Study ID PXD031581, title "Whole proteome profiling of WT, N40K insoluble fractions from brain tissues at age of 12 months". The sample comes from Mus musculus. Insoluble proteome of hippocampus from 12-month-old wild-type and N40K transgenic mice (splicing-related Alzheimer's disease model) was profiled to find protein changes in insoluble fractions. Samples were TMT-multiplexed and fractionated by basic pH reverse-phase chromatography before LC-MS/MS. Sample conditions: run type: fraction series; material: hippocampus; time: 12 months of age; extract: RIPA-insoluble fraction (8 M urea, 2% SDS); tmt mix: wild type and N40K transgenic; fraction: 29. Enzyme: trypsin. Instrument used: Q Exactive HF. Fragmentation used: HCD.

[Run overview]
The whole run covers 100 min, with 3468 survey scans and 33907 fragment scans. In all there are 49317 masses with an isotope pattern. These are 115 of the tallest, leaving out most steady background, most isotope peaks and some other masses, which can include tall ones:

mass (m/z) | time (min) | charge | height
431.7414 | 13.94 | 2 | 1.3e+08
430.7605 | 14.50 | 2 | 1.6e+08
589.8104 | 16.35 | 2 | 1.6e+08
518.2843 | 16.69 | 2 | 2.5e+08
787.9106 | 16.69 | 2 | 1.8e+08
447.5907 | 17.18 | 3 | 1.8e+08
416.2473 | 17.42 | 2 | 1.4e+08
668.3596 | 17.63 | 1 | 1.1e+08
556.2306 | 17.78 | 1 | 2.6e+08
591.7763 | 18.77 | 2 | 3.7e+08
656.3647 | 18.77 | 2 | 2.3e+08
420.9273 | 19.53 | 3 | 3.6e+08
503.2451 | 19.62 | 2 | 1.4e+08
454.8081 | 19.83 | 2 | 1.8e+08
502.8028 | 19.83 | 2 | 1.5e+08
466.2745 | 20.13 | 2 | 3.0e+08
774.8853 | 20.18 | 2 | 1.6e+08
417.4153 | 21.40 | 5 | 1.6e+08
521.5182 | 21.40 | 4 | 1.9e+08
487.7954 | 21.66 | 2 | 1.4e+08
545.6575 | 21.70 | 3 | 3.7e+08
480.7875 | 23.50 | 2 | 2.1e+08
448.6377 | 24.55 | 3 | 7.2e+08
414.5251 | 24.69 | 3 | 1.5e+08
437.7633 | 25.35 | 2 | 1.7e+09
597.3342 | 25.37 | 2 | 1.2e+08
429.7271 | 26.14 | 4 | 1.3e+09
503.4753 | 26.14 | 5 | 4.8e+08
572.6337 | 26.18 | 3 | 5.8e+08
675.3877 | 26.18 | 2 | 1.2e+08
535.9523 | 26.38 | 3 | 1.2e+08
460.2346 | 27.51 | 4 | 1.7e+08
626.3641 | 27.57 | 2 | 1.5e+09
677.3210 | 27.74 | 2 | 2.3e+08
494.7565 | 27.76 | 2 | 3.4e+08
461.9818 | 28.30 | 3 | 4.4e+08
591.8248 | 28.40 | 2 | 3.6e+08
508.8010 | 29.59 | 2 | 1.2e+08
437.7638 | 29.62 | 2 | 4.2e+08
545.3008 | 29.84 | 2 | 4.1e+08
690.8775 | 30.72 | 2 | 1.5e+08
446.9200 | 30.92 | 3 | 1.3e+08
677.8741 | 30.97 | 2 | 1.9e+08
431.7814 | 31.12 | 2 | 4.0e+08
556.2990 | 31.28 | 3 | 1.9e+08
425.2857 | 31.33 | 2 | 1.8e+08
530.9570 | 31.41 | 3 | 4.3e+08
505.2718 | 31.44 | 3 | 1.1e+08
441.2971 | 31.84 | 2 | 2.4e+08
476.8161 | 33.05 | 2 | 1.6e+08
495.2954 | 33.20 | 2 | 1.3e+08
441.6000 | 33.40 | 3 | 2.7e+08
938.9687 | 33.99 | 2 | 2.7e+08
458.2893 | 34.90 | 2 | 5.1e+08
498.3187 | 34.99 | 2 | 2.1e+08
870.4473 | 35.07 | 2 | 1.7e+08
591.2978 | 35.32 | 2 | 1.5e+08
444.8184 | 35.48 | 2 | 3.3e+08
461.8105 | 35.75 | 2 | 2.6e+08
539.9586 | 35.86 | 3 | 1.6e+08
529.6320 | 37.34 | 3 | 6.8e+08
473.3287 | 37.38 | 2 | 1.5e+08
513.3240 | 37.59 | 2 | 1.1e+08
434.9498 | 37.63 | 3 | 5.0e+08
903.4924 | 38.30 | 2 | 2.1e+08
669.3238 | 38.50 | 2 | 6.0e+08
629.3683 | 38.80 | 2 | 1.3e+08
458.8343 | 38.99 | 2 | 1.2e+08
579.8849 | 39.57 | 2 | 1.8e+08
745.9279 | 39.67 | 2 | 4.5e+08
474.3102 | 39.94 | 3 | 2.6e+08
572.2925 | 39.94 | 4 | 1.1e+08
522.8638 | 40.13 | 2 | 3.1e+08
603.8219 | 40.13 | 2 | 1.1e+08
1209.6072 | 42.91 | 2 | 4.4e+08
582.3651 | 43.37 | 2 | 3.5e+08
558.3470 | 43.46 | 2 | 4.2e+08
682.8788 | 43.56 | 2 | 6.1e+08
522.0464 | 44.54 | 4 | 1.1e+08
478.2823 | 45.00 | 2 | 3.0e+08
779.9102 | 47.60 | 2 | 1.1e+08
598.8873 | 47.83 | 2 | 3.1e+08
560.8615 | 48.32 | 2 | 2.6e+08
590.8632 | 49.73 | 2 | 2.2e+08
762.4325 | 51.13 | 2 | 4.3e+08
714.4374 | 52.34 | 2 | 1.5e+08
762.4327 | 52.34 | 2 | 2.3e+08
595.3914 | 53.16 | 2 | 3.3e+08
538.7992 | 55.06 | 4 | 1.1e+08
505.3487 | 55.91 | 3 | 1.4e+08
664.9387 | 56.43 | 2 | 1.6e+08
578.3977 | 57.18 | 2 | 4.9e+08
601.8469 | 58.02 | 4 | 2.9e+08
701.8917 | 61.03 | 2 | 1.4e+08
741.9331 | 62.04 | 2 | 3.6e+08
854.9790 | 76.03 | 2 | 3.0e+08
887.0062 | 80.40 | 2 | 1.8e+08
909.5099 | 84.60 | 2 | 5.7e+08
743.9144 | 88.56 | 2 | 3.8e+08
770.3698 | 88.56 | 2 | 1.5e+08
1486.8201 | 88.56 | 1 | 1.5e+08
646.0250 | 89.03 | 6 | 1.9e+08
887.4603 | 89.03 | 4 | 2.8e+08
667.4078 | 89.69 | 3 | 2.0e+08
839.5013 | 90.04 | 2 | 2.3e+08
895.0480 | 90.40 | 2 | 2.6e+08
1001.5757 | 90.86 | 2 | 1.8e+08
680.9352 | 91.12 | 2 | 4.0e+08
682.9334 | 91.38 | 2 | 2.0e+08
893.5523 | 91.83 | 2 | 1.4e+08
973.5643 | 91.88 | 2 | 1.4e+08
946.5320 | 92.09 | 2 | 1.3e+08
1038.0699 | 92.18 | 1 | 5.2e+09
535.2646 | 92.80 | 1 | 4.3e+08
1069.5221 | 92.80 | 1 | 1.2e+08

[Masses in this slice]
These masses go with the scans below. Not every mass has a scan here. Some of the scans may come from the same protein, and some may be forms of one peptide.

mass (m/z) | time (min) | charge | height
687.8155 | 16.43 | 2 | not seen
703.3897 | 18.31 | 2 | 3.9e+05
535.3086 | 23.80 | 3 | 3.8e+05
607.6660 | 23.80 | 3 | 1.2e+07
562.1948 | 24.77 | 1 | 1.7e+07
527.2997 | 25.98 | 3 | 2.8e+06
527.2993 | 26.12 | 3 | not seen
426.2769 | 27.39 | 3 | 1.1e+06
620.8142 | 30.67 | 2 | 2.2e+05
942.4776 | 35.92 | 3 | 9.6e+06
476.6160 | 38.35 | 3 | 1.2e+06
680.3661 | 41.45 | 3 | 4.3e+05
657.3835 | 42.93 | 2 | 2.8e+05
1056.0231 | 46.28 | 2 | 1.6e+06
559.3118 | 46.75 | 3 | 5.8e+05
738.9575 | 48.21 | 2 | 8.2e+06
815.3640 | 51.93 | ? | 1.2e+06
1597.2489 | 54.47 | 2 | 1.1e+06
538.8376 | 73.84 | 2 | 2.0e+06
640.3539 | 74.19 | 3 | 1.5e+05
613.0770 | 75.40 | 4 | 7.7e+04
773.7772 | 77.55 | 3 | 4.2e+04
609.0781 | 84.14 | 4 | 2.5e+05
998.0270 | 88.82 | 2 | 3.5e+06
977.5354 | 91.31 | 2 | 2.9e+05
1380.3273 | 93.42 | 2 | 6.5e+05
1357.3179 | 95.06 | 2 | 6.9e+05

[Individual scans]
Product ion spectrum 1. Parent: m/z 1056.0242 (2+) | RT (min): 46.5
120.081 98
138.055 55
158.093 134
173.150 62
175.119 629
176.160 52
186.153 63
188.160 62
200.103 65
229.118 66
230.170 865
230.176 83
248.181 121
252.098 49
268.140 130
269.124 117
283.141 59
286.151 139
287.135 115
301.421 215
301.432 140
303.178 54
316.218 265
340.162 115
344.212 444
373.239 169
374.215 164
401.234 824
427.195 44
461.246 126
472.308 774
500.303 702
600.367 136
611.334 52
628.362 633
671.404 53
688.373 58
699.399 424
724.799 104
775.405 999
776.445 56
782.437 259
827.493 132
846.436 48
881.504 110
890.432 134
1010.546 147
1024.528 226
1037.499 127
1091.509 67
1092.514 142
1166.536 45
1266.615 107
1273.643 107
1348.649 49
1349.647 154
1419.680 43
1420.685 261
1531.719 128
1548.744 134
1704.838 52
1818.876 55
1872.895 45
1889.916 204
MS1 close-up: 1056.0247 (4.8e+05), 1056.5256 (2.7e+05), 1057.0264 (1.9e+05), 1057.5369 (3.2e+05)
Rank 1: [TMT6plex]-NGVQAM[Oxidation]VEFDSVQSAQR, probability 0.99
Source protein: Heterogeneous nuclear ribonucleoprotein L (Hnrnpl, Q8R081)
Assignments:
- 120.08: F immonium
- 158.09: y1-NH3
- 175.12: y1
- 200.10: int. QA
- 229.12: int. VE
- 230.17: whole tag
- 269.12: int. QSA-H2O
- 286.15: y2-NH3
- 287.14: int. QSA
- 303.18: y2
- 316.22: a1
- 344.21: b1
- 373.24: a2
- 374.22: y3
- 401.23: b2
- 461.25: y4
- 472.31: a3
- 500.30: b3
- 600.37: a4
- 611.33: b4-NH3
- 628.36: b4
- 671.40: a5
- 688.37: y6
- 699.40: b5
- 775.41: y7
- 782.44: b6-CH4SO
- 846.44: b6
- 881.50: b7-CH4SO
- 890.43: y8
- 1010.55: b8-CH4SO
- 1037.50: y9
- 1166.54: y10
- 1348.65: y12-CH4SO
- 1419.68: y13-CH4SO

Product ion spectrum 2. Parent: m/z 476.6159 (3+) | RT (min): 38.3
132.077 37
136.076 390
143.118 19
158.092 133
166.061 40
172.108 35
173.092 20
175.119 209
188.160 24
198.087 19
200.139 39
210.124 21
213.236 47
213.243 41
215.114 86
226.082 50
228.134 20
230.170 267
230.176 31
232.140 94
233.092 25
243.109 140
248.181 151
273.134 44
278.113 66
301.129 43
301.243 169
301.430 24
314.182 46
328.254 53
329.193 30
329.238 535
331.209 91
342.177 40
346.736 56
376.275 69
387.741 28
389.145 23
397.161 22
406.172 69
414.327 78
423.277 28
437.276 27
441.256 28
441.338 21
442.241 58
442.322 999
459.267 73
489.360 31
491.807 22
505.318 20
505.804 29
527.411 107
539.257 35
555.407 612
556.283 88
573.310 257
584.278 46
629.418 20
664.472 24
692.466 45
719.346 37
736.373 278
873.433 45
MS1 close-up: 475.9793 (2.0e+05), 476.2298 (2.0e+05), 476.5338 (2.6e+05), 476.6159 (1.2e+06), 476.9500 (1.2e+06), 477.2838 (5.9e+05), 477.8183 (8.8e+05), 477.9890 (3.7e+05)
Rank 1: [TMT6plex]-VLIHYNQVGR, probability 0.99
Source protein: Lipase (Lipo3, Q3UT41)
Assignments:
- 136.08: Y immonium
- 158.09: y1-NH3
- 175.12: y1
- 200.14: int. QV-CO
- 215.11: y2-NH3
- 228.13: int. QV
- 230.17: whole tag
- 232.14: y2
- 243.11: int. NQ
- 273.13: int. HY-CO
- 278.11: int. YN
- 301.13: int. HY
- 301.24: a1
- 314.18: y3-NH3
- 329.24: b1
- 331.21: y3
- 342.18: int. NQV
- 346.74: b4 2+
- 406.17: int. YNQ
- 414.33: a2
- 441.26: y4-H2O
- 442.24: y4-NH3
- 442.32: b2
- 459.27: y4
- 527.41: a3
- 555.41: b3
- 556.28: y5-NH3
- 573.31: y5
- 664.47: a4
- 692.47: b4
- 719.35: y6-NH3
- 736.37: y6
- 873.43: y7

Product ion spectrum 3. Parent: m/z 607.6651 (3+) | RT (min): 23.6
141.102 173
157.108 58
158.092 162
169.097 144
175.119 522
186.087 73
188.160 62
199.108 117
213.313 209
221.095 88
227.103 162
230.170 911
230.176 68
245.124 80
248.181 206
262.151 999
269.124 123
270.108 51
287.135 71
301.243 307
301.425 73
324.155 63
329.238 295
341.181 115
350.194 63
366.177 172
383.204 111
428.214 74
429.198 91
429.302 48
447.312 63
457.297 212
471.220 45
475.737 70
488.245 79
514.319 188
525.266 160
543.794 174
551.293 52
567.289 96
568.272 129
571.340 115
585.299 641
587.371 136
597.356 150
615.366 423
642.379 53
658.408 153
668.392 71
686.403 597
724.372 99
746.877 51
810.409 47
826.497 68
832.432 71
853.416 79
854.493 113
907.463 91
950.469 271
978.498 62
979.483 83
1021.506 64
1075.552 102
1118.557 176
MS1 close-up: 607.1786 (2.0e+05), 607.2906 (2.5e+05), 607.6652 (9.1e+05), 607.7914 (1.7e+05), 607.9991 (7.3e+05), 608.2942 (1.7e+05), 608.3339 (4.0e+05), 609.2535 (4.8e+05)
Rank 1: [TMT6plex]-VQGTAPAPERPPESR, probability 0.99
Source protein: Rho GTPase-activating protein 32 (Arhgap32, Q811P8)
Assignments:
- 141.10: int. AP-CO
- 157.11: y1-H2O
- 158.09: y1-NH3
- 169.10: int. AP
- 175.12: y1
- 186.09: int. QG
- 199.11: int. PE-CO
- 227.10: int. PE
- 230.17: whole tag
- 245.12: y2-NH3
- 262.15: y2
- 269.12: int. QGT-H2O
- 287.14: int. QGT
- 301.24: a1
- 324.16: int. PPE
- 329.24: b1
- 341.18: int. TAPA
- 383.20: int. PER
- 429.30: a2
- 457.30: b2
- 471.22: y4-NH3
- 475.74: y8-NH3 2+
- 488.25: y4
- 514.32: b3
- 551.29: int. PAPER
- 567.29: y5-H2O
- 568.27: y5-NH3
- 585.30: y5
- 587.37: a4
- 597.36: b4-H2O
- 615.37: b4
- 658.41: a5
- 668.39: b5-H2O
- 686.40: b5
- 724.37: y6-NH3
- 746.88: y14 2+
- 826.50: a7
- 853.42: y7-NH3
- 854.49: b7
- 950.47: y8-NH3
- 1021.51: y9-NH3
- 1118.56: y10-NH3

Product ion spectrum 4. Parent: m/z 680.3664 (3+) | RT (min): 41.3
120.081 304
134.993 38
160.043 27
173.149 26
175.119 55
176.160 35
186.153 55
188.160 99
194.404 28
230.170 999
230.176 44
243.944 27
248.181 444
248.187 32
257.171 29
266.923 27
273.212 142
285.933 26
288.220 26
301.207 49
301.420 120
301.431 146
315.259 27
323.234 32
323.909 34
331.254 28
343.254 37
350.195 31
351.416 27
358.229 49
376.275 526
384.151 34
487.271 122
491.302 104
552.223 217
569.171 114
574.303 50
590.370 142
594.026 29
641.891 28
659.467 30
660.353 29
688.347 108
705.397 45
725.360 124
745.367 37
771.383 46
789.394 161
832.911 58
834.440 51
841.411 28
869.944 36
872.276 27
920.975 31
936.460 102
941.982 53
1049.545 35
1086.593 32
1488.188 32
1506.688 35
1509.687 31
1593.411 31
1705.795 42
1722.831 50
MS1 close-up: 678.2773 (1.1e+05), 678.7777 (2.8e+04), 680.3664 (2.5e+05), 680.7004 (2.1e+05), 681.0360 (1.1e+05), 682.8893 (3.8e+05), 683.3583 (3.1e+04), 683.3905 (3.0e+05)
Rank 1: [TMT6plex]-AGESNTFIREDVDK[TMT6plex], probability 0.99
Source protein: TOG array regulator of axonemal microtubules protein 1 (Togaram1, Q6A070)
Assignments:
- 120.08: F immonium
- 230.17: whole tag
- 273.21: a1
- 301.21: b1
- 358.23: b2
- 376.28: y1
- 487.27: b3
- 491.30: y2
- 574.30: b4
- 590.37: y3
- 660.35: a5
- 688.35: b5
- 705.40: y4
- 725.36: b11 2+
- 771.38: b6-H2O
- 789.39: b6
- 832.91: y12-NH3 2+
- 834.44: y5
- 869.94: y13 2+
- 936.46: b7
- 1049.55: b8
- 1086.59: y7-NH3

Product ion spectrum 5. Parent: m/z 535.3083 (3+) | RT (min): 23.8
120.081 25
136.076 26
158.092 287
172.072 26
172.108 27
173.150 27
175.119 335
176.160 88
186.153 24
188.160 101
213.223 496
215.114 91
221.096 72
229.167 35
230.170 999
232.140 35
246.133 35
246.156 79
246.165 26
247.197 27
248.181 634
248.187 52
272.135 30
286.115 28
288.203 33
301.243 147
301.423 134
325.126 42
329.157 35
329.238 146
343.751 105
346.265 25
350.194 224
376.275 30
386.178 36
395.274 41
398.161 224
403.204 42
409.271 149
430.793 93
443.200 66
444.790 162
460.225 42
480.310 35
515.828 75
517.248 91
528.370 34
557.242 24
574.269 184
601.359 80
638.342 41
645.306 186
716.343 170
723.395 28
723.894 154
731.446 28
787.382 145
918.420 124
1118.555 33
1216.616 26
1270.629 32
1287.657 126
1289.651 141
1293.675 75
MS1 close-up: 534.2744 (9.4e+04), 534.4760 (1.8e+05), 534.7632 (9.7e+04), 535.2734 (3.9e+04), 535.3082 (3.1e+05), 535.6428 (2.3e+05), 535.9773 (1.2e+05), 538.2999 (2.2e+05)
Rank 1: [TMT6plex]-VK[TMT6plex]MAAAGGGGGGGR, probability 0.99
Source protein: Heterogeneous nuclear ribonucleoprotein L (Hnrnpl, Q8R081)
Assignments:
- 158.09: y1-NH3
- 172.07: int. GGG
- 175.12: y1
- 215.11: y2-NH3
- 230.17: whole tag
- 232.14: y2
- 272.14: y3-NH3
- 301.24: a1
- 329.16: y4-NH3
- 329.24: b1
- 343.75: b2 2+
- 386.18: y5-NH3
- 403.20: y5
- 409.27: b3 2+
- 443.20: y6-NH3
- 444.79: b4 2+
- 460.23: y6
- 480.31: b5 2+
- 515.83: b6 2+
- 517.25: y7
- 557.24: y8-NH3
- 574.27: y8
- 601.36: b9 2+
- 638.34: y13 2+
- 645.31: y9
- 716.34: y10
- 787.38: y11
- 918.42: y12

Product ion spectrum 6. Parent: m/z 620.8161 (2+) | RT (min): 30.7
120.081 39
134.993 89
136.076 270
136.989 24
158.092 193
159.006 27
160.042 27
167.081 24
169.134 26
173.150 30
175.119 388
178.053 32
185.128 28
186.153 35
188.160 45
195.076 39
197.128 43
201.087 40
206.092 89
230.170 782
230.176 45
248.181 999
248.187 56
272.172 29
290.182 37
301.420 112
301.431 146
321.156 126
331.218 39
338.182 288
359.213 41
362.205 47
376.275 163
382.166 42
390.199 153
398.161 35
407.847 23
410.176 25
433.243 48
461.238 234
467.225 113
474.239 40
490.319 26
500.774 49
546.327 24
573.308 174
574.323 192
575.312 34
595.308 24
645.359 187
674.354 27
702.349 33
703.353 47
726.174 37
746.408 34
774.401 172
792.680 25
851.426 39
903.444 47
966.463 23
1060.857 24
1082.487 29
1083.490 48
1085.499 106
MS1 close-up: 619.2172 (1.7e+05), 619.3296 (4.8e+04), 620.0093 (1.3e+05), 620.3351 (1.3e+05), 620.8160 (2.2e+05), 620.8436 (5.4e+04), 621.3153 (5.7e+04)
Rank 1: [TMT6plex]-C[Carbamidomethyl]ALAEEYR, probability 0.99
Source protein: Cilia- and flagella-associated protein 53 (Cfap53, Q9D439)
Assignments:
- 136.08: Y immonium
- 158.09: y1-NH3
- 175.12: y1
- 230.17: whole tag
- 321.16: y2-NH3
- 338.18: y2
- 362.21: a1
- 390.20: b1
- 433.24: a2
- 461.24: b2
- 467.23: y3
- 546.33: a3
- 574.32: b3
- 645.36: b4
- 746.41: a5
- 774.40: b5
- 851.43: y7
- 903.44: b6

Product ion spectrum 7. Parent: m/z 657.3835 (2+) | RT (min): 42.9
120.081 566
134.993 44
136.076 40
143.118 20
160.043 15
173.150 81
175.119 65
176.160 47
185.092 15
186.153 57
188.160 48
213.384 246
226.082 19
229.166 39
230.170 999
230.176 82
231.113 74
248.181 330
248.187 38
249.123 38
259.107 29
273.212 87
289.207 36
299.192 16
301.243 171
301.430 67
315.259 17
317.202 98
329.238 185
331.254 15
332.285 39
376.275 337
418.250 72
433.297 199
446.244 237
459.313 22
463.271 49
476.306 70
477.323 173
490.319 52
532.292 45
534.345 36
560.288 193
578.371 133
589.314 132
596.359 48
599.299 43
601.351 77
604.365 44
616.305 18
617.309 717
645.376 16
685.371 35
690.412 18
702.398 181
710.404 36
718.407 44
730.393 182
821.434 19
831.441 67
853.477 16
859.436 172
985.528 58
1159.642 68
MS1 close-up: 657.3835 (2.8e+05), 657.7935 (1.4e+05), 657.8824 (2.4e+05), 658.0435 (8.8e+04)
Rank 1: [TMT6plex]-VFQNYGK[TMT6plex], probability 0.99
Source protein: Annexin A1 (Anxa1, P10107)
Assignments:
- 120.08: F immonium
- 136.08: Y immonium
- 230.17: whole tag
- 301.24: a1
- 329.24: b1
- 376.28: y1
- 433.30: y2
- 476.31: b2
- 596.36: y3
- 604.37: b3
- 690.41: a4
- 710.40: y4
- 718.41: b4
- 821.43: y5-NH3
- 985.53: y6

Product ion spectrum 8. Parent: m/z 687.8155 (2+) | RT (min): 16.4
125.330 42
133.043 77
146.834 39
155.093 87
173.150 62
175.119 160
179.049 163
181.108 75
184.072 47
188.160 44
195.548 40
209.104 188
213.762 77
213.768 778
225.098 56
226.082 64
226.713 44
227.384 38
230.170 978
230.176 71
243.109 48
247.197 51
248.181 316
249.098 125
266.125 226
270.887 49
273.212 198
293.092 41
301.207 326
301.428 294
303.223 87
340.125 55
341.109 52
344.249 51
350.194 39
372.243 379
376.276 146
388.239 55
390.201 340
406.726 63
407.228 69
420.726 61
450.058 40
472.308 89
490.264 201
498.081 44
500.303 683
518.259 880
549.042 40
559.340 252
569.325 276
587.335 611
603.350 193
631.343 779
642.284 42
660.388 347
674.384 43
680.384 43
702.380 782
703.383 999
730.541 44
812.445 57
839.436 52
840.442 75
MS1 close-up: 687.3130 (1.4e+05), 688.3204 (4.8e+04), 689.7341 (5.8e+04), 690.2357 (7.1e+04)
Rank 1: [TMT6plex]-C[Carbamidomethyl]QIAHQNNC[Carbamidomethyl] selected as M+1, probability 0.95
Source protein: Prolactin (Prl, P06879)
Assignments:
- 133.04: C(cam) immonium
- 179.05: y1
- 230.17: whole tag
- 293.09: y2
- 390.20: b1
- 490.26: a2
- 518.26: b2
- 603.35: a3
- 631.34: b3
- 674.38: a4
- 702.38: b4
- 703.38: b4 13C
- 839.44: b5
- 840.44: b5 13C

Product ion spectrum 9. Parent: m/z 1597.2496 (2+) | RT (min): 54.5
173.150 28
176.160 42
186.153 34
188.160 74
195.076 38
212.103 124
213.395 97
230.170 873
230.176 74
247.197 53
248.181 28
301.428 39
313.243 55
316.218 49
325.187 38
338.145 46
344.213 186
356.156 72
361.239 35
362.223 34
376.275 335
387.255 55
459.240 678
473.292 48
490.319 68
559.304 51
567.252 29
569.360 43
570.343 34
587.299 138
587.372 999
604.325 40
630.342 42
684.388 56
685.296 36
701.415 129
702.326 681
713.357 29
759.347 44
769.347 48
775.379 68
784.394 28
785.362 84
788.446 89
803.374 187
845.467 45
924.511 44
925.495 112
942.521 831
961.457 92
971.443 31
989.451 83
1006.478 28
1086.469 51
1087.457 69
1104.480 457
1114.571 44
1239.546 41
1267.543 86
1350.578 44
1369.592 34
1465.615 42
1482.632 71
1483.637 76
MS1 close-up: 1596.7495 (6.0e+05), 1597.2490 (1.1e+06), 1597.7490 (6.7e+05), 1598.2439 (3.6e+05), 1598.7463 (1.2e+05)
Rank 1: [TMT6plex]-NDQDTWDYTNPNLSGQGDPGSNPNK[TMT6plex] selected as M+1, probability 0.95
Source protein: Heterogeneous nuclear ribonucleoprotein L (Hnrnpl, Q8R081)
Assignments:
- 212.10: int. NP
- 230.17: whole tag
- 316.22: a1
- 325.19: int. PNL
- 344.21: b1
- 356.16: int. PGSN
- 376.28: y1
- 459.24: b2
- 473.29: y2-NH3
- 490.32: y2
- 559.30: a3
- 567.25: int. PGSNPN
- 569.36: y3-H2O
- 570.34: y3-NH3
- 587.30: b3
- 587.37: y3
- 684.39: y4-NH3
- 685.30: b4-NH3
- 701.42: y4
- 702.33: b4
- 775.38: a5
- 785.36: b5-H2O
- 788.45: y5
- 803.37: b5
- 845.47: y6
- 924.51: y7-H2O
- 925.50: y7-NH3
- 942.52: y7
- 961.46: a6
- 971.44: b6-H2O
- 989.45: b6
- 1086.47: b7-H2O
- 1087.46: b7-NH3
- 1104.48: b7
- 1114.57: y9
- 1239.55: a8
- 1267.54: b8
- 1350.58: b9-H2O
- 1465.62: b10-NH3
- 1482.63: b10
- 1483.64: b10 13C

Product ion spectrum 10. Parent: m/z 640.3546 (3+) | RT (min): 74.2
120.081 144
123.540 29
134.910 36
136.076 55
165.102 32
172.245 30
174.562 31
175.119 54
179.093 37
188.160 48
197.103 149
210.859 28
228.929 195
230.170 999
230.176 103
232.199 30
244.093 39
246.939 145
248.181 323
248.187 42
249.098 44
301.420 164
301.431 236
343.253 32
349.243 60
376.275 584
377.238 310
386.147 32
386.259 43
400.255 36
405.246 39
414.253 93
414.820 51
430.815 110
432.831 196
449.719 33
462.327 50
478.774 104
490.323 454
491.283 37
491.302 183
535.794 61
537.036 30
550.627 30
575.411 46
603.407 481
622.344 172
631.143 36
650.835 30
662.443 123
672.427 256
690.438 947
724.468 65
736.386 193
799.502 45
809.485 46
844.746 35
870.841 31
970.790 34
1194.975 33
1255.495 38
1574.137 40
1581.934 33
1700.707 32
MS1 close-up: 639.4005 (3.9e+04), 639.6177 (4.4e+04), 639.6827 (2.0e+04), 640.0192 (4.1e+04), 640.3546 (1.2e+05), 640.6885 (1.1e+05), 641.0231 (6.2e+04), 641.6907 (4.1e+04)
Rank 1: [TMT6plex]-FLLSHENLNMDK[TMT6plex], probability 0.99
Source protein: Nucleolar pre-ribosomal-associated protein 1 (Urb1, Q571H0)
Assignments:
- 120.08: F immonium
- 230.17: whole tag
- 244.09: int. EN
- 349.24: a1
- 376.28: y1
- 377.24: b1
- 405.25: b5-H2O 2+
- 414.25: b5 2+
- 462.33: a2
- 478.77: b6 2+
- 490.32: b2
- 491.30: y2
- 535.79: b7 2+
- 575.41: a3
- 603.41: b3
- 622.34: y3
- 662.44: a4
- 672.43: b4-H2O
- 690.44: b4
- 736.39: y4
- 809.49: b5-H2O

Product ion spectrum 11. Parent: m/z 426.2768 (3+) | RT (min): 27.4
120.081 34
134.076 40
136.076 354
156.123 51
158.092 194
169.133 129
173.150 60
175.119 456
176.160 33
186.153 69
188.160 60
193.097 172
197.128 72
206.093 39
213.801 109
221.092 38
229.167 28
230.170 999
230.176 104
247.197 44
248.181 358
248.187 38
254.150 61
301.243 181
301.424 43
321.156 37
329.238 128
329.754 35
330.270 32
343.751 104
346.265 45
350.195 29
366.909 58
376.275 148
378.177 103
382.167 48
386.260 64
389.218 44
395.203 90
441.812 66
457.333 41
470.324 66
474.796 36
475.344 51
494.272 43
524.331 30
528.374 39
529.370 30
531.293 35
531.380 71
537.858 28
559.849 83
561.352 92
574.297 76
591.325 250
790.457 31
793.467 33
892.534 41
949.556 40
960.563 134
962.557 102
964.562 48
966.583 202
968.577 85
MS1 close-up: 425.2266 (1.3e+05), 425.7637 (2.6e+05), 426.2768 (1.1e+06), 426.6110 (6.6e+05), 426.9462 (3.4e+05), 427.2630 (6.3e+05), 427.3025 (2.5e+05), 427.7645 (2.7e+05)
Rank 1: [TMT6plex]-VK[TMT6plex]PVGYR, probability 0.99
Source protein: EF-hand domain-containing family member B (Efhb, Q8CDU5)
Assignments:
- 136.08: Y immonium
- 158.09: y1-NH3
- 175.12: y1
- 230.17: whole tag
- 254.15: int. PVG
- 301.24: a1
- 321.16: y2-NH3
- 329.24: b1
- 343.75: b2 2+
- 378.18: y3-NH3
- 395.20: y3
- 441.81: b4 2+
- 470.32: b5 2+
- 474.80: y6 2+
- 494.27: y4
- 574.30: y5-NH3
- 591.33: y5

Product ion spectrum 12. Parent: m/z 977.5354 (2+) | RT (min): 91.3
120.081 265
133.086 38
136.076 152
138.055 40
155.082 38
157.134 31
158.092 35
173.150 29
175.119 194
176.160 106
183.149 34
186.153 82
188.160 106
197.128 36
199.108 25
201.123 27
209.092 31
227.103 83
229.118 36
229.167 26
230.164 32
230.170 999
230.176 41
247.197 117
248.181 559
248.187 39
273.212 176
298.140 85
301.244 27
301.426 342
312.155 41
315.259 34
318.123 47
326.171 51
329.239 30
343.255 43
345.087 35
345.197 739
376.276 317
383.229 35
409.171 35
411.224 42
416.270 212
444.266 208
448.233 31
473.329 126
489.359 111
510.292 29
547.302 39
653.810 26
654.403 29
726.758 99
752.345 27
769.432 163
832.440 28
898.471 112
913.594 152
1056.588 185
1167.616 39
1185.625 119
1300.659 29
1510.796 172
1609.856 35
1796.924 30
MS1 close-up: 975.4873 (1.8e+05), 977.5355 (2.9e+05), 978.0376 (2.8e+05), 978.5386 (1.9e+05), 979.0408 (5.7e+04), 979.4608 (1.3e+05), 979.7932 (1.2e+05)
Rank 1: [TMT6plex]-DVPLDEPEAIVVLC[Carbamidomethyl]R, probability 0.99
Source protein: Nucleolar pre-ribosomal-associated protein 1 (Urb1, Q571H0)
Assignments:
- 158.09: y1-NH3
- 175.12: y1
- 230.17: whole tag
- 298.14: int. PEA
- 318.12: y2-NH3
- 326.17: int. PLD
- 345.20: b1
- 411.22: int. PEAI
- 416.27: a2
- 444.27: b2
- 448.23: y3
- 510.29: int. PEAIV
- 547.30: y4
- 654.40: b4
- 769.43: b5
- 898.47: b6
- 1056.59: y9
- 1167.62: y10-H2O
- 1185.63: y10
- 1300.66: y11
- 1510.80: y13
- 1609.86: y14

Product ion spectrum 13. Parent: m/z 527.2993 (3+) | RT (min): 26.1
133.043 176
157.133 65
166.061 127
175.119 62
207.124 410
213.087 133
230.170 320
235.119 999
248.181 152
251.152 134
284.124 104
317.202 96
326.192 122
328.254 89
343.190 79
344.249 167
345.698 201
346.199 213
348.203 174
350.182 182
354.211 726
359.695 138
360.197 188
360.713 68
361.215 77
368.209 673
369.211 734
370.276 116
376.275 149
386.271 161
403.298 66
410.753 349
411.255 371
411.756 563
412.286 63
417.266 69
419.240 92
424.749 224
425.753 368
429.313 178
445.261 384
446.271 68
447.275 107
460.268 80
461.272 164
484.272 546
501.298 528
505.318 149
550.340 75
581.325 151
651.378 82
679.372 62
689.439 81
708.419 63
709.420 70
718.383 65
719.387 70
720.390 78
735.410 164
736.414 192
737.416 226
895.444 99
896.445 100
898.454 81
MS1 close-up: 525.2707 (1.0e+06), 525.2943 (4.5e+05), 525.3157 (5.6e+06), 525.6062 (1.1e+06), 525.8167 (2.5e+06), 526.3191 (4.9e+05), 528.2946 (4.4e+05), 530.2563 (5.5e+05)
Rank 1: [TMT6plex]-SQPHPDAIEK[TMT6plex], probability 0.90
Source protein: Stonin-2 (Ston2, Q8BZ60)
Assignments:
- 230.17: whole tag
- 317.20: b1
- 376.28: y1
- 417.27: a2
- 445.26: b2
- 505.32: y2
- 651.38: a4
- 679.37: b4
- 689.44: y4

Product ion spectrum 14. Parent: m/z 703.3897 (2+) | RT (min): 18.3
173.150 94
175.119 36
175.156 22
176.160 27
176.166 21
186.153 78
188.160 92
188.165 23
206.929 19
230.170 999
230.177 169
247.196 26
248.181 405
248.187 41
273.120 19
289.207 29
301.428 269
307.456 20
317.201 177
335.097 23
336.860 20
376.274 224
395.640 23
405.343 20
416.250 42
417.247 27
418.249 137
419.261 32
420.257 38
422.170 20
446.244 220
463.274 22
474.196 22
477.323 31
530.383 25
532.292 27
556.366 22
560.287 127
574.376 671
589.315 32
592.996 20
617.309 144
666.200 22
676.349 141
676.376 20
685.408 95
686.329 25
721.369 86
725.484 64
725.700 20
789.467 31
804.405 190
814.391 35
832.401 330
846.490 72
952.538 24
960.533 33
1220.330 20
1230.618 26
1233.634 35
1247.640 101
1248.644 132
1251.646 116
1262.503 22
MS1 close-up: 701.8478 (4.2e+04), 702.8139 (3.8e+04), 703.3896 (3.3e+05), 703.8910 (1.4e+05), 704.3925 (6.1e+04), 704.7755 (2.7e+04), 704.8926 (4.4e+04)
Rank 1: [TMT6plex]-SENGSQPTK[TMT6plex], probability 0.99
Source protein: 28S rRNA (cytosine-C(5))-methyltransferase (Nop2, Q922K7)
Assignments:
- 230.17: whole tag
- 273.12: int. GSQ
- 289.21: a1
- 317.20: b1
- 376.27: y1
- 418.25: a2
- 446.24: b2
- 477.32: y2
- 532.29: a3
- 556.37: y3-H2O
- 560.29: b3
- 574.38: y3
- 589.32: a4
- 617.31: b4
- 685.41: y4-NH3
- 686.33: b5-H2O
- 789.47: y5
- 804.41: a6
- 814.39: b6-H2O
- 832.40: b6
- 846.49: y6
- 960.53: y7

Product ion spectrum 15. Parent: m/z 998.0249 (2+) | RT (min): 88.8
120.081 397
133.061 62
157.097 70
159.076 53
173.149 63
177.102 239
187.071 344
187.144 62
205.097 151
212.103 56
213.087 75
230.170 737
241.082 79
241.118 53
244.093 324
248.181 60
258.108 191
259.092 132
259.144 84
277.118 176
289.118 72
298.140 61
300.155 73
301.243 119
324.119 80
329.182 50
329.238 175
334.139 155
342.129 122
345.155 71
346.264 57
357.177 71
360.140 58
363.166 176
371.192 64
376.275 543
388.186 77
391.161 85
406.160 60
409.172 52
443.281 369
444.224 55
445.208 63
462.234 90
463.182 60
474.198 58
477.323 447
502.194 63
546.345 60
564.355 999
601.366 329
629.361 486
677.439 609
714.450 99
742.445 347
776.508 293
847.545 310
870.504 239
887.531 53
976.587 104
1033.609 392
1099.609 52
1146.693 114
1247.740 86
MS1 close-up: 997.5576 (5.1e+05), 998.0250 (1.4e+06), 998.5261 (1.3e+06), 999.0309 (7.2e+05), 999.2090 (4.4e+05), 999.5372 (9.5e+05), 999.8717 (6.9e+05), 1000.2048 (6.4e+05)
Rank 1: VGEGFEETLGEAVISTK[TMT6plex], probability 0.70 / VGEGFEETLGEAVLSTK[TMT6plex], probability 0.25
Source protein: Alpha-internexin (Ina, P46660)
Assignments (first sequence):
- 120.08: F immonium
- 157.10: b2
- 230.17: whole tag
- 244.09: int. GEG
- 258.11: int. GEA
- 300.16: int. LGE
- 334.14: int. EGF
- 342.13: int. EET-H2O
- 357.18: int. GEAV
- 360.14: int. EET
- 371.19: int. LGEA
- 376.28: y1
- 391.16: int. GEGF
- 406.16: int. FEE
- 463.18: int. EGFE
- 477.32: y2
- 546.35: y3-H2O
- 564.36: y3
- 677.44: y4
- 776.51: y5
- 847.55: y6
- 976.59: y7
- 1033.61: y8
- 1146.69: y9
- 1247.74: y10

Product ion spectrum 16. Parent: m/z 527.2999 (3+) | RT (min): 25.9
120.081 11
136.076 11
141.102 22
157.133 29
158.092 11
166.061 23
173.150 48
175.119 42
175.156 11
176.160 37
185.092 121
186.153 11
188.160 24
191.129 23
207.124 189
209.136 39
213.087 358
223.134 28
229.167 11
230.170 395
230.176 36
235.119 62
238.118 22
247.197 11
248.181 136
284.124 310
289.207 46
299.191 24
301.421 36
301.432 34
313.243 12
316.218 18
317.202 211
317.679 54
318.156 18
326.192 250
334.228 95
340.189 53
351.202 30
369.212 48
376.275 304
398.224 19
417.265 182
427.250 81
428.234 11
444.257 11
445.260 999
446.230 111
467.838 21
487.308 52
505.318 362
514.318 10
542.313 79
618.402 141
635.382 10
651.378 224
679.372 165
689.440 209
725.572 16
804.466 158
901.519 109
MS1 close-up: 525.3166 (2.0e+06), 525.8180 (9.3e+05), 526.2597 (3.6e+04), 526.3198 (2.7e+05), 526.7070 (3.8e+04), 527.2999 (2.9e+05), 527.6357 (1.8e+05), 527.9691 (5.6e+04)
The same precursor as scan 13 and at about the same time. Recurring here: that scan's b1, b2, b4, y1, y2 and y4.
Rank 1: [TMT6plex]-SQPHPDAIEK[TMT6plex], probability 0.99
Source protein: Stonin-2 (Ston2, Q8BZ60)
Assignments:
- 185.09: int. PD-CO
- 207.12: int. PH-CO
- 213.09: int. PD
- 230.17: whole tag
- 235.12: int. PH
- 284.12: int. PDA
- 289.21: a1
- 317.20: b1
- 340.19: b4 2+
- 376.28: y1
- 417.27: a2
- 427.25: b2-H2O
- 428.23: b2-NH3
- 445.26: b2
- 446.23: b6 2+
- 487.31: y2-H2O
- 505.32: y2
- 514.32: a3
- 542.31: b3
- 618.40: y3
- 651.38: a4
- 679.37: b4
- 689.44: y4
- 804.47: y5
- 901.52: y6

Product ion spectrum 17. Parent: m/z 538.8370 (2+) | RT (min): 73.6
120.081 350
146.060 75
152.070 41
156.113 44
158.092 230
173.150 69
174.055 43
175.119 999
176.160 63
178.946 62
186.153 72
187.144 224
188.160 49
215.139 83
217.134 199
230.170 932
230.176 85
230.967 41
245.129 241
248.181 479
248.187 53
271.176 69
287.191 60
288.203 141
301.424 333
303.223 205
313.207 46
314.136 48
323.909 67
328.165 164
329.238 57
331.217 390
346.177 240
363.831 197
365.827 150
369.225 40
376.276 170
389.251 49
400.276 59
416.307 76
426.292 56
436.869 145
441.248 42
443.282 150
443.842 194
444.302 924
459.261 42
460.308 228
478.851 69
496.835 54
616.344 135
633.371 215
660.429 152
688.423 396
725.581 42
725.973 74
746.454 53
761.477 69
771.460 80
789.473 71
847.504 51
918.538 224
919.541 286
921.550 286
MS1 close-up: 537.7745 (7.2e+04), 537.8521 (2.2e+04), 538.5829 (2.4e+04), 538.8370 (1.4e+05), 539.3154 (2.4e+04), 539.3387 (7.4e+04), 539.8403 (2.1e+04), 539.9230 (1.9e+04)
Rank 1: [TMT6plex]-TLPFTLR, probability 0.95
Source protein: Stonin-2 (Ston2, Q8BZ60)
Assignments:
- 120.08: F immonium
- 158.09: y1-NH3
- 175.12: y1
- 187.14: int. TL-CO
- 215.14: int. TL
- 217.13: int. PF-CO
- 230.17: whole tag
- 245.13: int. PF
- 271.18: y2-NH3
- 288.20: y2
- 303.22: a1
- 328.17: int. PFT-H2O
- 331.22: b1
- 346.18: int. PFT
- 389.25: y3
- 416.31: a2
- 426.29: b2-H2O
- 444.30: b2
- 459.26: int. LPFT
- 616.34: y5-NH3
- 633.37: y5
- 660.43: a4
- 688.42: b4
- 746.45: y6
- 761.48: a5
- 771.46: b5-H2O
- 789.47: b5

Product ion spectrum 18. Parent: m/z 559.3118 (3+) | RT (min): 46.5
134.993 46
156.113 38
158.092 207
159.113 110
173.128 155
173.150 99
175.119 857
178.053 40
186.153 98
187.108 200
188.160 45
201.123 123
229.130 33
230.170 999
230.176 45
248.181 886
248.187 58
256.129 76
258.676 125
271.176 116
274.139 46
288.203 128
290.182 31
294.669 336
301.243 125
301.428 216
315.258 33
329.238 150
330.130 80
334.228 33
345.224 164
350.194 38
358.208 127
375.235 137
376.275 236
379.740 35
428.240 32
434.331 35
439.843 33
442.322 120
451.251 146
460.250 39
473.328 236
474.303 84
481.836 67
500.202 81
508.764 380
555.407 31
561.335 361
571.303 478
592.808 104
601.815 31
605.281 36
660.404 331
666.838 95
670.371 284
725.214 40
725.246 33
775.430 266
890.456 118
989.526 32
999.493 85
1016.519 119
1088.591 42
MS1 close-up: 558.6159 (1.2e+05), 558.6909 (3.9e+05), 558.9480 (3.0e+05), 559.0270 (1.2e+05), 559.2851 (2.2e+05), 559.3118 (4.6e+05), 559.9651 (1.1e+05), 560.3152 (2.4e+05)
Rank 1: [TMT6plex]-SRDVVDDVSVSLR, probability 0.99
Source protein: Rho-related BTB domain-containing protein 2 (Rhobtb2, Q91V93)
Assignments:
- 158.09: y1-NH3
- 159.11: int. VS-CO
- 173.13: int. SL-CO
- 175.12: y1
- 187.11: int. VS
- 201.12: int. SL
- 230.17: whole tag
- 256.13: int. SVS-H2O
- 271.18: y2-NH3
- 274.14: int. SVS
- 288.20: y2
- 294.67: b3 2+
- 330.13: int. VDD
- 358.21: y3-NH3
- 375.24: y3
- 451.25: b6 2+
- 474.30: y4
- 508.76: b7 2+
- 561.34: y5
- 571.30: b3-NH3
- 592.81: b9-H2O 2+
- 601.82: b9 2+
- 660.40: y6
- 670.37: b4-NH3
- 775.43: y7
- 890.46: y8
- 989.53: y9
- 999.49: b7-NH3
- 1016.52: b7
- 1088.59: y10

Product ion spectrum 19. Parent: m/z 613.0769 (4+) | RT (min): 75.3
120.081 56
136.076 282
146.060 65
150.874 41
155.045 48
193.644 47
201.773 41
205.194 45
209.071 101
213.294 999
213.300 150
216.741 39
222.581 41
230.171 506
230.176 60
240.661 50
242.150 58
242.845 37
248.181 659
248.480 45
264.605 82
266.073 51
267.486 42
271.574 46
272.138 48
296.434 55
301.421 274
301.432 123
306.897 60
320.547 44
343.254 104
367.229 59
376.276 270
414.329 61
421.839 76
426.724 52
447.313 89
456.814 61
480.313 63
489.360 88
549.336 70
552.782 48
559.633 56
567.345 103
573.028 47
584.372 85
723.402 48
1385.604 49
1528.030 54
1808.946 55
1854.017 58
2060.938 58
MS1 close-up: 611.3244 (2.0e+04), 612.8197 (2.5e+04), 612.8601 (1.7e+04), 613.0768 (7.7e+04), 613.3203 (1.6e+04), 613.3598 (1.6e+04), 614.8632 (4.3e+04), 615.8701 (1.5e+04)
Rank 1: [TMT6plex]-HLSLLADYC[Carbamidomethyl]SITNM[Oxidation]HAK[TMT6plex] selected as M+1, probability 0.80
Source protein: Rho GTPase-activating protein 32 (Arhgap32, Q811P8), if the peptide is right
Assignments:
- 136.08: Y immonium
- 230.17: whole tag
- 240.66: b2 2+
- 367.23: b1
- 376.28: y1
- 447.31: y2
- 480.31: b2
- 549.34: b3-H2O
- 567.35: b3
- 584.37: y3

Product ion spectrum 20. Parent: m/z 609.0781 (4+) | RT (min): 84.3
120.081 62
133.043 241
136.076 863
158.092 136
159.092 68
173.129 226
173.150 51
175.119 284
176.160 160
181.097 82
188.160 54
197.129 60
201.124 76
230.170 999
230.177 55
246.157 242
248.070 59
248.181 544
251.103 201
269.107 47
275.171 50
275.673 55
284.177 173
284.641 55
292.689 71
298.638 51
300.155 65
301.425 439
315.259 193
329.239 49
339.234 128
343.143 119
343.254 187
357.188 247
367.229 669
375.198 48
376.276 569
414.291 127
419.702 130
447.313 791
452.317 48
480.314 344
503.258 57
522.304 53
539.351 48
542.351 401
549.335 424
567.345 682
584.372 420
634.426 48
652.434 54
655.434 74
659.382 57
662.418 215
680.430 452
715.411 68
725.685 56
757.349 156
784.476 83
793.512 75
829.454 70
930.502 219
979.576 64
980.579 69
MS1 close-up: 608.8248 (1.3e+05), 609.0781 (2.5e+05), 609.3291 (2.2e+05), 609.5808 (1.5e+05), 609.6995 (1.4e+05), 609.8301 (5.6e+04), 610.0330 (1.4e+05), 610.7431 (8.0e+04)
Rank 1: [TMT6plex]-HLSLLADYC[Carbamidomethyl]SITNMHAK[TMT6plex] selected as M+1, probability 0.99
Source protein: Rho GTPase-activating protein 32 (Arhgap32, Q811P8)
Assignments:
- 133.04: C(cam) immonium
- 136.08: Y immonium
- 173.13: int. LS-CO
- 201.12: int. LS
- 230.17: whole tag
- 248.07: int. C[Carbamidomethyl]S
- 269.11: int. MH
- 275.17: b3-H2O 2+
- 275.67: b3-H2O 2+ 13C
- 284.18: b3 2+
- 292.69: y3 2+
- 300.16: int. LAD
- 339.23: a1
- 367.23: b1
- 376.28: y1
- 447.31: y2
- 452.32: a2
- 480.31: b2
- 539.35: a3
- 549.34: b3-H2O
- 567.35: b3
- 584.37: y3
- 652.43: a4
- 662.42: b4-H2O
- 680.43: b4
- 715.41: y4
- 793.51: b5
- 829.45: y5
- 930.50: y6
- 979.58: b7
- 980.58: b7 13C

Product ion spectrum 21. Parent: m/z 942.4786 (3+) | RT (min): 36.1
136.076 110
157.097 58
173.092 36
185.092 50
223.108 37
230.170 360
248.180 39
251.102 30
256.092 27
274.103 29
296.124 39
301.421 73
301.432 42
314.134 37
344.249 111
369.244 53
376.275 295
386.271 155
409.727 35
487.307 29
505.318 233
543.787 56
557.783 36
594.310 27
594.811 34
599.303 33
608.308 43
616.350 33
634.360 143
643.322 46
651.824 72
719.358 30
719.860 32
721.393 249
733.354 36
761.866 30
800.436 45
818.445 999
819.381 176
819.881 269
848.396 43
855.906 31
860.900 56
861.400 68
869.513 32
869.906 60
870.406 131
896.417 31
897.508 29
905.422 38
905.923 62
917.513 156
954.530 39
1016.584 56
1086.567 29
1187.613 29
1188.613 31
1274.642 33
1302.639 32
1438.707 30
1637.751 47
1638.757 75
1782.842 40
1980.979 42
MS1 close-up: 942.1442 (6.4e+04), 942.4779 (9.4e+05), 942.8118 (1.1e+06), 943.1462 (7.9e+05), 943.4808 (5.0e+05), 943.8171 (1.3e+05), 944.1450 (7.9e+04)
Rank 1: [TMT6plex]-RPGASQAGC[Carbamidomethyl]TSYGDTAVVPSEEK[TMT6plex], probability 0.99
Source protein: Rho GTPase-activating protein 32 (Arhgap32, Q811P8)
Assignments:
- 136.08: Y immonium
- 157.10: int. PS-CO
- 173.09: int. TA
- 185.09: int. PS
- 223.11: int. SY-CO
- 230.17: whole tag
- 251.10: int. SY
- 256.09: int. GDT-H2O
- 274.10: int. GDT
- 296.12: int. PSE-H2O
- 314.13: int. PSE
- 376.28: y1
- 386.27: b1
- 409.73: y5 2+
- 487.31: y2-H2O
- 505.32: y2
- 557.78: b9 2+
- 599.30: b10-H2O 2+
- 608.31: b10 2+
- 616.35: y3-H2O
- 634.36: y3
- 651.82: b11 2+
- 721.39: y4
- 733.35: b12 2+
- 761.87: b13 2+
- 800.44: y5-H2O
- 818.45: y5
- 819.38: b14 2+
- 819.88: b14 2+ 13C
- 860.90: b15-H2O 2+
- 861.40: b15-H2O 2+ 13C
- 869.51: a7
- 869.91: b15 2+
- 896.42: b16-H2O 2+
- 897.51: b7
- 905.42: b16 2+
- 905.92: b16 2+ 13C
- 917.51: y6
- 954.53: b8
- 1016.58: y7
- 1274.64: a11
- 1302.64: b11
- 1637.75: b14
- 1638.76: b14 13C

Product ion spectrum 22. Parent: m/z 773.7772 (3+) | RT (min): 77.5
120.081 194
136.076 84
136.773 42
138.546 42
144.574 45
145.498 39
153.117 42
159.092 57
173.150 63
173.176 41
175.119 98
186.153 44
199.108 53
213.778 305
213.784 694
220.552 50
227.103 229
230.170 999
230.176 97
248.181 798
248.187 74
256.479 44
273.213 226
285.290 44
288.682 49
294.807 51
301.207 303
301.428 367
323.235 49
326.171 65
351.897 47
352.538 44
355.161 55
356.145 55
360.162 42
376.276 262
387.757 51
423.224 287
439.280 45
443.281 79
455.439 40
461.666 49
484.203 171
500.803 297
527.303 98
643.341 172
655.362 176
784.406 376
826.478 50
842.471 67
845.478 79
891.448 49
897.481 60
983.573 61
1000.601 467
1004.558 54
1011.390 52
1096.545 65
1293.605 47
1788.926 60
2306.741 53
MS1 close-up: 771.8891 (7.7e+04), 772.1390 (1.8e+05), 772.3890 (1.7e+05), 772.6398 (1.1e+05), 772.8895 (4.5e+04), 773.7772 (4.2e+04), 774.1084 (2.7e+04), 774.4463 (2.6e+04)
Rank 1: [TMT6plex]-APEQELPPLDPEEIRK[TMT6plex], probability 0.90
Source protein: Ribonucleoprotein PTB-binding 1 (Raver1, Q9CW46)
Assignments:
- 230.17: whole tag
- 273.21: a1
- 301.21: b1
- 323.24: y3 2+
- 326.17: int. PLD
- 355.16: int. PEQ
- 356.15: int. PEE
- 376.28: y1
- 387.76: y4 2+
- 423.22: int. PPLD
- 484.20: int. PEQE
- 500.80: y6 2+
- 527.30: b3
- 655.36: b4
- 784.41: b5
- 897.48: b6
- 983.57: y6-NH3
- 1000.60: y6

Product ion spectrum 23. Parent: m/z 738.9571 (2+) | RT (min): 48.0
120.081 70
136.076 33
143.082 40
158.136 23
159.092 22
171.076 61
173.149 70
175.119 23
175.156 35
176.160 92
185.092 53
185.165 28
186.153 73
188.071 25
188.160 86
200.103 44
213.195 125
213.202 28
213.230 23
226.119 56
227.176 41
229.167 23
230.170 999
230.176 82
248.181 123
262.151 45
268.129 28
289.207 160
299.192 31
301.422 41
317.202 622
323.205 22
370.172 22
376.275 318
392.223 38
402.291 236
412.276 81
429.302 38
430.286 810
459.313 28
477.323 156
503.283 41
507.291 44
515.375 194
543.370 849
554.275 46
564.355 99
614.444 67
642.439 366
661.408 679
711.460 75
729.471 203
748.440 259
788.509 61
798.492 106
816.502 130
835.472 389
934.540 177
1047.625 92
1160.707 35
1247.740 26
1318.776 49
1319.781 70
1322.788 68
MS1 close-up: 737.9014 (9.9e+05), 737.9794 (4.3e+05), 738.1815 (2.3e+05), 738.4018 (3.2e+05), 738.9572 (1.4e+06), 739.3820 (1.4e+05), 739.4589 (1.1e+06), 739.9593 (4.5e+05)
Rank 1: [TMT6plex]-SLLVSSPSTK[TMT6plex], probability 0.99
Source protein: Rho GTPase-activating protein 32 (Arhgap32, Q811P8)
Assignments:
- 185.09: int. SP
- 227.18: int. LL
- 230.17: whole tag
- 289.21: a1
- 317.20: b1
- 376.28: y1
- 402.29: a2
- 412.28: b2-H2O
- 430.29: b2
- 459.31: y2-H2O
- 477.32: y2
- 515.38: a3
- 543.37: b3
- 564.36: y3
- 614.44: a4
- 642.44: b4
- 661.41: y4
- 711.46: b5-H2O
- 729.47: b5
- 748.44: y5
- 788.51: a6
- 798.49: b6-H2O
- 816.50: b6
- 835.47: y6
- 934.54: y7
- 1047.63: y8
- 1160.71: y9

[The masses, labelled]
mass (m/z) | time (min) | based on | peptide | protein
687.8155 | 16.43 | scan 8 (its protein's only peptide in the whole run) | [TMT6plex]-C[Carbamidomethyl]QIAHQNNC[Carbamidomethyl] selected as M+1 | Prl (rests on one peptide)
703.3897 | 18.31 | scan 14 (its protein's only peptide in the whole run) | [TMT6plex]-SENGSQPTK[TMT6plex] | Nop2 (rests on one peptide)
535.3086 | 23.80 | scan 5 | [TMT6plex]-VK[TMT6plex]MAAAGGGGGGGR | Hnrnpl
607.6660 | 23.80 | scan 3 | [TMT6plex]-VQGTAPAPERPPESR | Arhgap32
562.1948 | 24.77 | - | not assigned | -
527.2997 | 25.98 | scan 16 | [TMT6plex]-SQPHPDAIEK[TMT6plex] | Ston2
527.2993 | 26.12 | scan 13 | [TMT6plex]-SQPHPDAIEK[TMT6plex] | Ston2
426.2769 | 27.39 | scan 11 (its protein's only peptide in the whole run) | [TMT6plex]-VK[TMT6plex]PVGYR | Efhb (rests on one peptide)
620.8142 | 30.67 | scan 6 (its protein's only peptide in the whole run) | [TMT6plex]-C[Carbamidomethyl]ALAEEYR | Cfap53 (rests on one peptide)
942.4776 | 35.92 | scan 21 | [TMT6plex]-RPGASQAGC[Carbamidomethyl]TSYGDTAVVPSEEK[TMT6plex] | Arhgap32
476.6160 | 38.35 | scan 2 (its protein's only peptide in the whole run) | [TMT6plex]-VLIHYNQVGR | Lipo3 (rests on one peptide)
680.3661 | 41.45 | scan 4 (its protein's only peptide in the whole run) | [TMT6plex]-AGESNTFIREDVDK[TMT6plex] | Togaram1 (rests on one peptide)
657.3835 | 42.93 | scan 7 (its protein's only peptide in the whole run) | [TMT6plex]-VFQNYGK[TMT6plex] | Anxa1 (rests on one peptide)
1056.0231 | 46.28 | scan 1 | [TMT6plex]-NGVQAM[Oxidation]VEFDSVQSAQR | Hnrnpl
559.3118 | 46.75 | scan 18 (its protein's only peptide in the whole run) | [TMT6plex]-SRDVVDDVSVSLR | Rhobtb2 (rests on one peptide)
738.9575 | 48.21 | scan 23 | [TMT6plex]-SLLVSSPSTK[TMT6plex] | Arhgap32
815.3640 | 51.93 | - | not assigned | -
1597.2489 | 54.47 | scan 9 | [TMT6plex]-NDQDTWDYTNPNLSGQGDPGSNPNK[TMT6plex] selected as M+1 | Hnrnpl
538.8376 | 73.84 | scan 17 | [TMT6plex]-TLPFTLR | Ston2
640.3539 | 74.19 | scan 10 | [TMT6plex]-FLLSHENLNMDK[TMT6plex] | Urb1
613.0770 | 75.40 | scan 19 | [TMT6plex]-HLSLLADYC[Carbamidomethyl]SITNM[Oxidation]HAK[TMT6plex] selected as M+1 (uncertain) | Arhgap32, if the peptide is right
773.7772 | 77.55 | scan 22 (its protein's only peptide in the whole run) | [TMT6plex]-APEQELPPLDPEEIRK[TMT6plex] | Raver1 (rests on one peptide)
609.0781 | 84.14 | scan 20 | [TMT6plex]-HLSLLADYC[Carbamidomethyl]SITNMHAK[TMT6plex] selected as M+1 | Arhgap32
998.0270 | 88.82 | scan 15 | VGEGFEETLGEAVISTK[TMT6plex] (I or L uncertain) | Ina
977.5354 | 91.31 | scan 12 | [TMT6plex]-DVPLDEPEAIVVLC[Carbamidomethyl]R | Urb1
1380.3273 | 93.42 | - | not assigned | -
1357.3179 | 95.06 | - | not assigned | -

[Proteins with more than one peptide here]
- Scans 1, 5 and 9: 3 peptides of Heterogeneous nuclear ribonucleoprotein L (Hnrnpl, Q8R081). These scans cover residues 33-46, 227-243 and 275-299 of its 586 residues.
- Scans 3, 20, 21 and 23: 4 peptides of Rho GTPase-activating protein 32 (Arhgap32, Q811P8). These scans cover residues 503-519, 587-596, 1063-1085 and 1342-1356 of its 2089 residues. Scan 19 may belong here too.
- Scans 10 and 12: 2 peptides of Nucleolar pre-ribosomal-associated protein 1 (Urb1, Q571H0). These scans cover residues 1754-1765 and 2247-2261 of its 2274 residues.
- Scans 13, 16 and 17: 2 peptides of Stonin-2 (Ston2, Q8BZ60). These scans cover residues 372-381 and 682-688 of its 895 residues.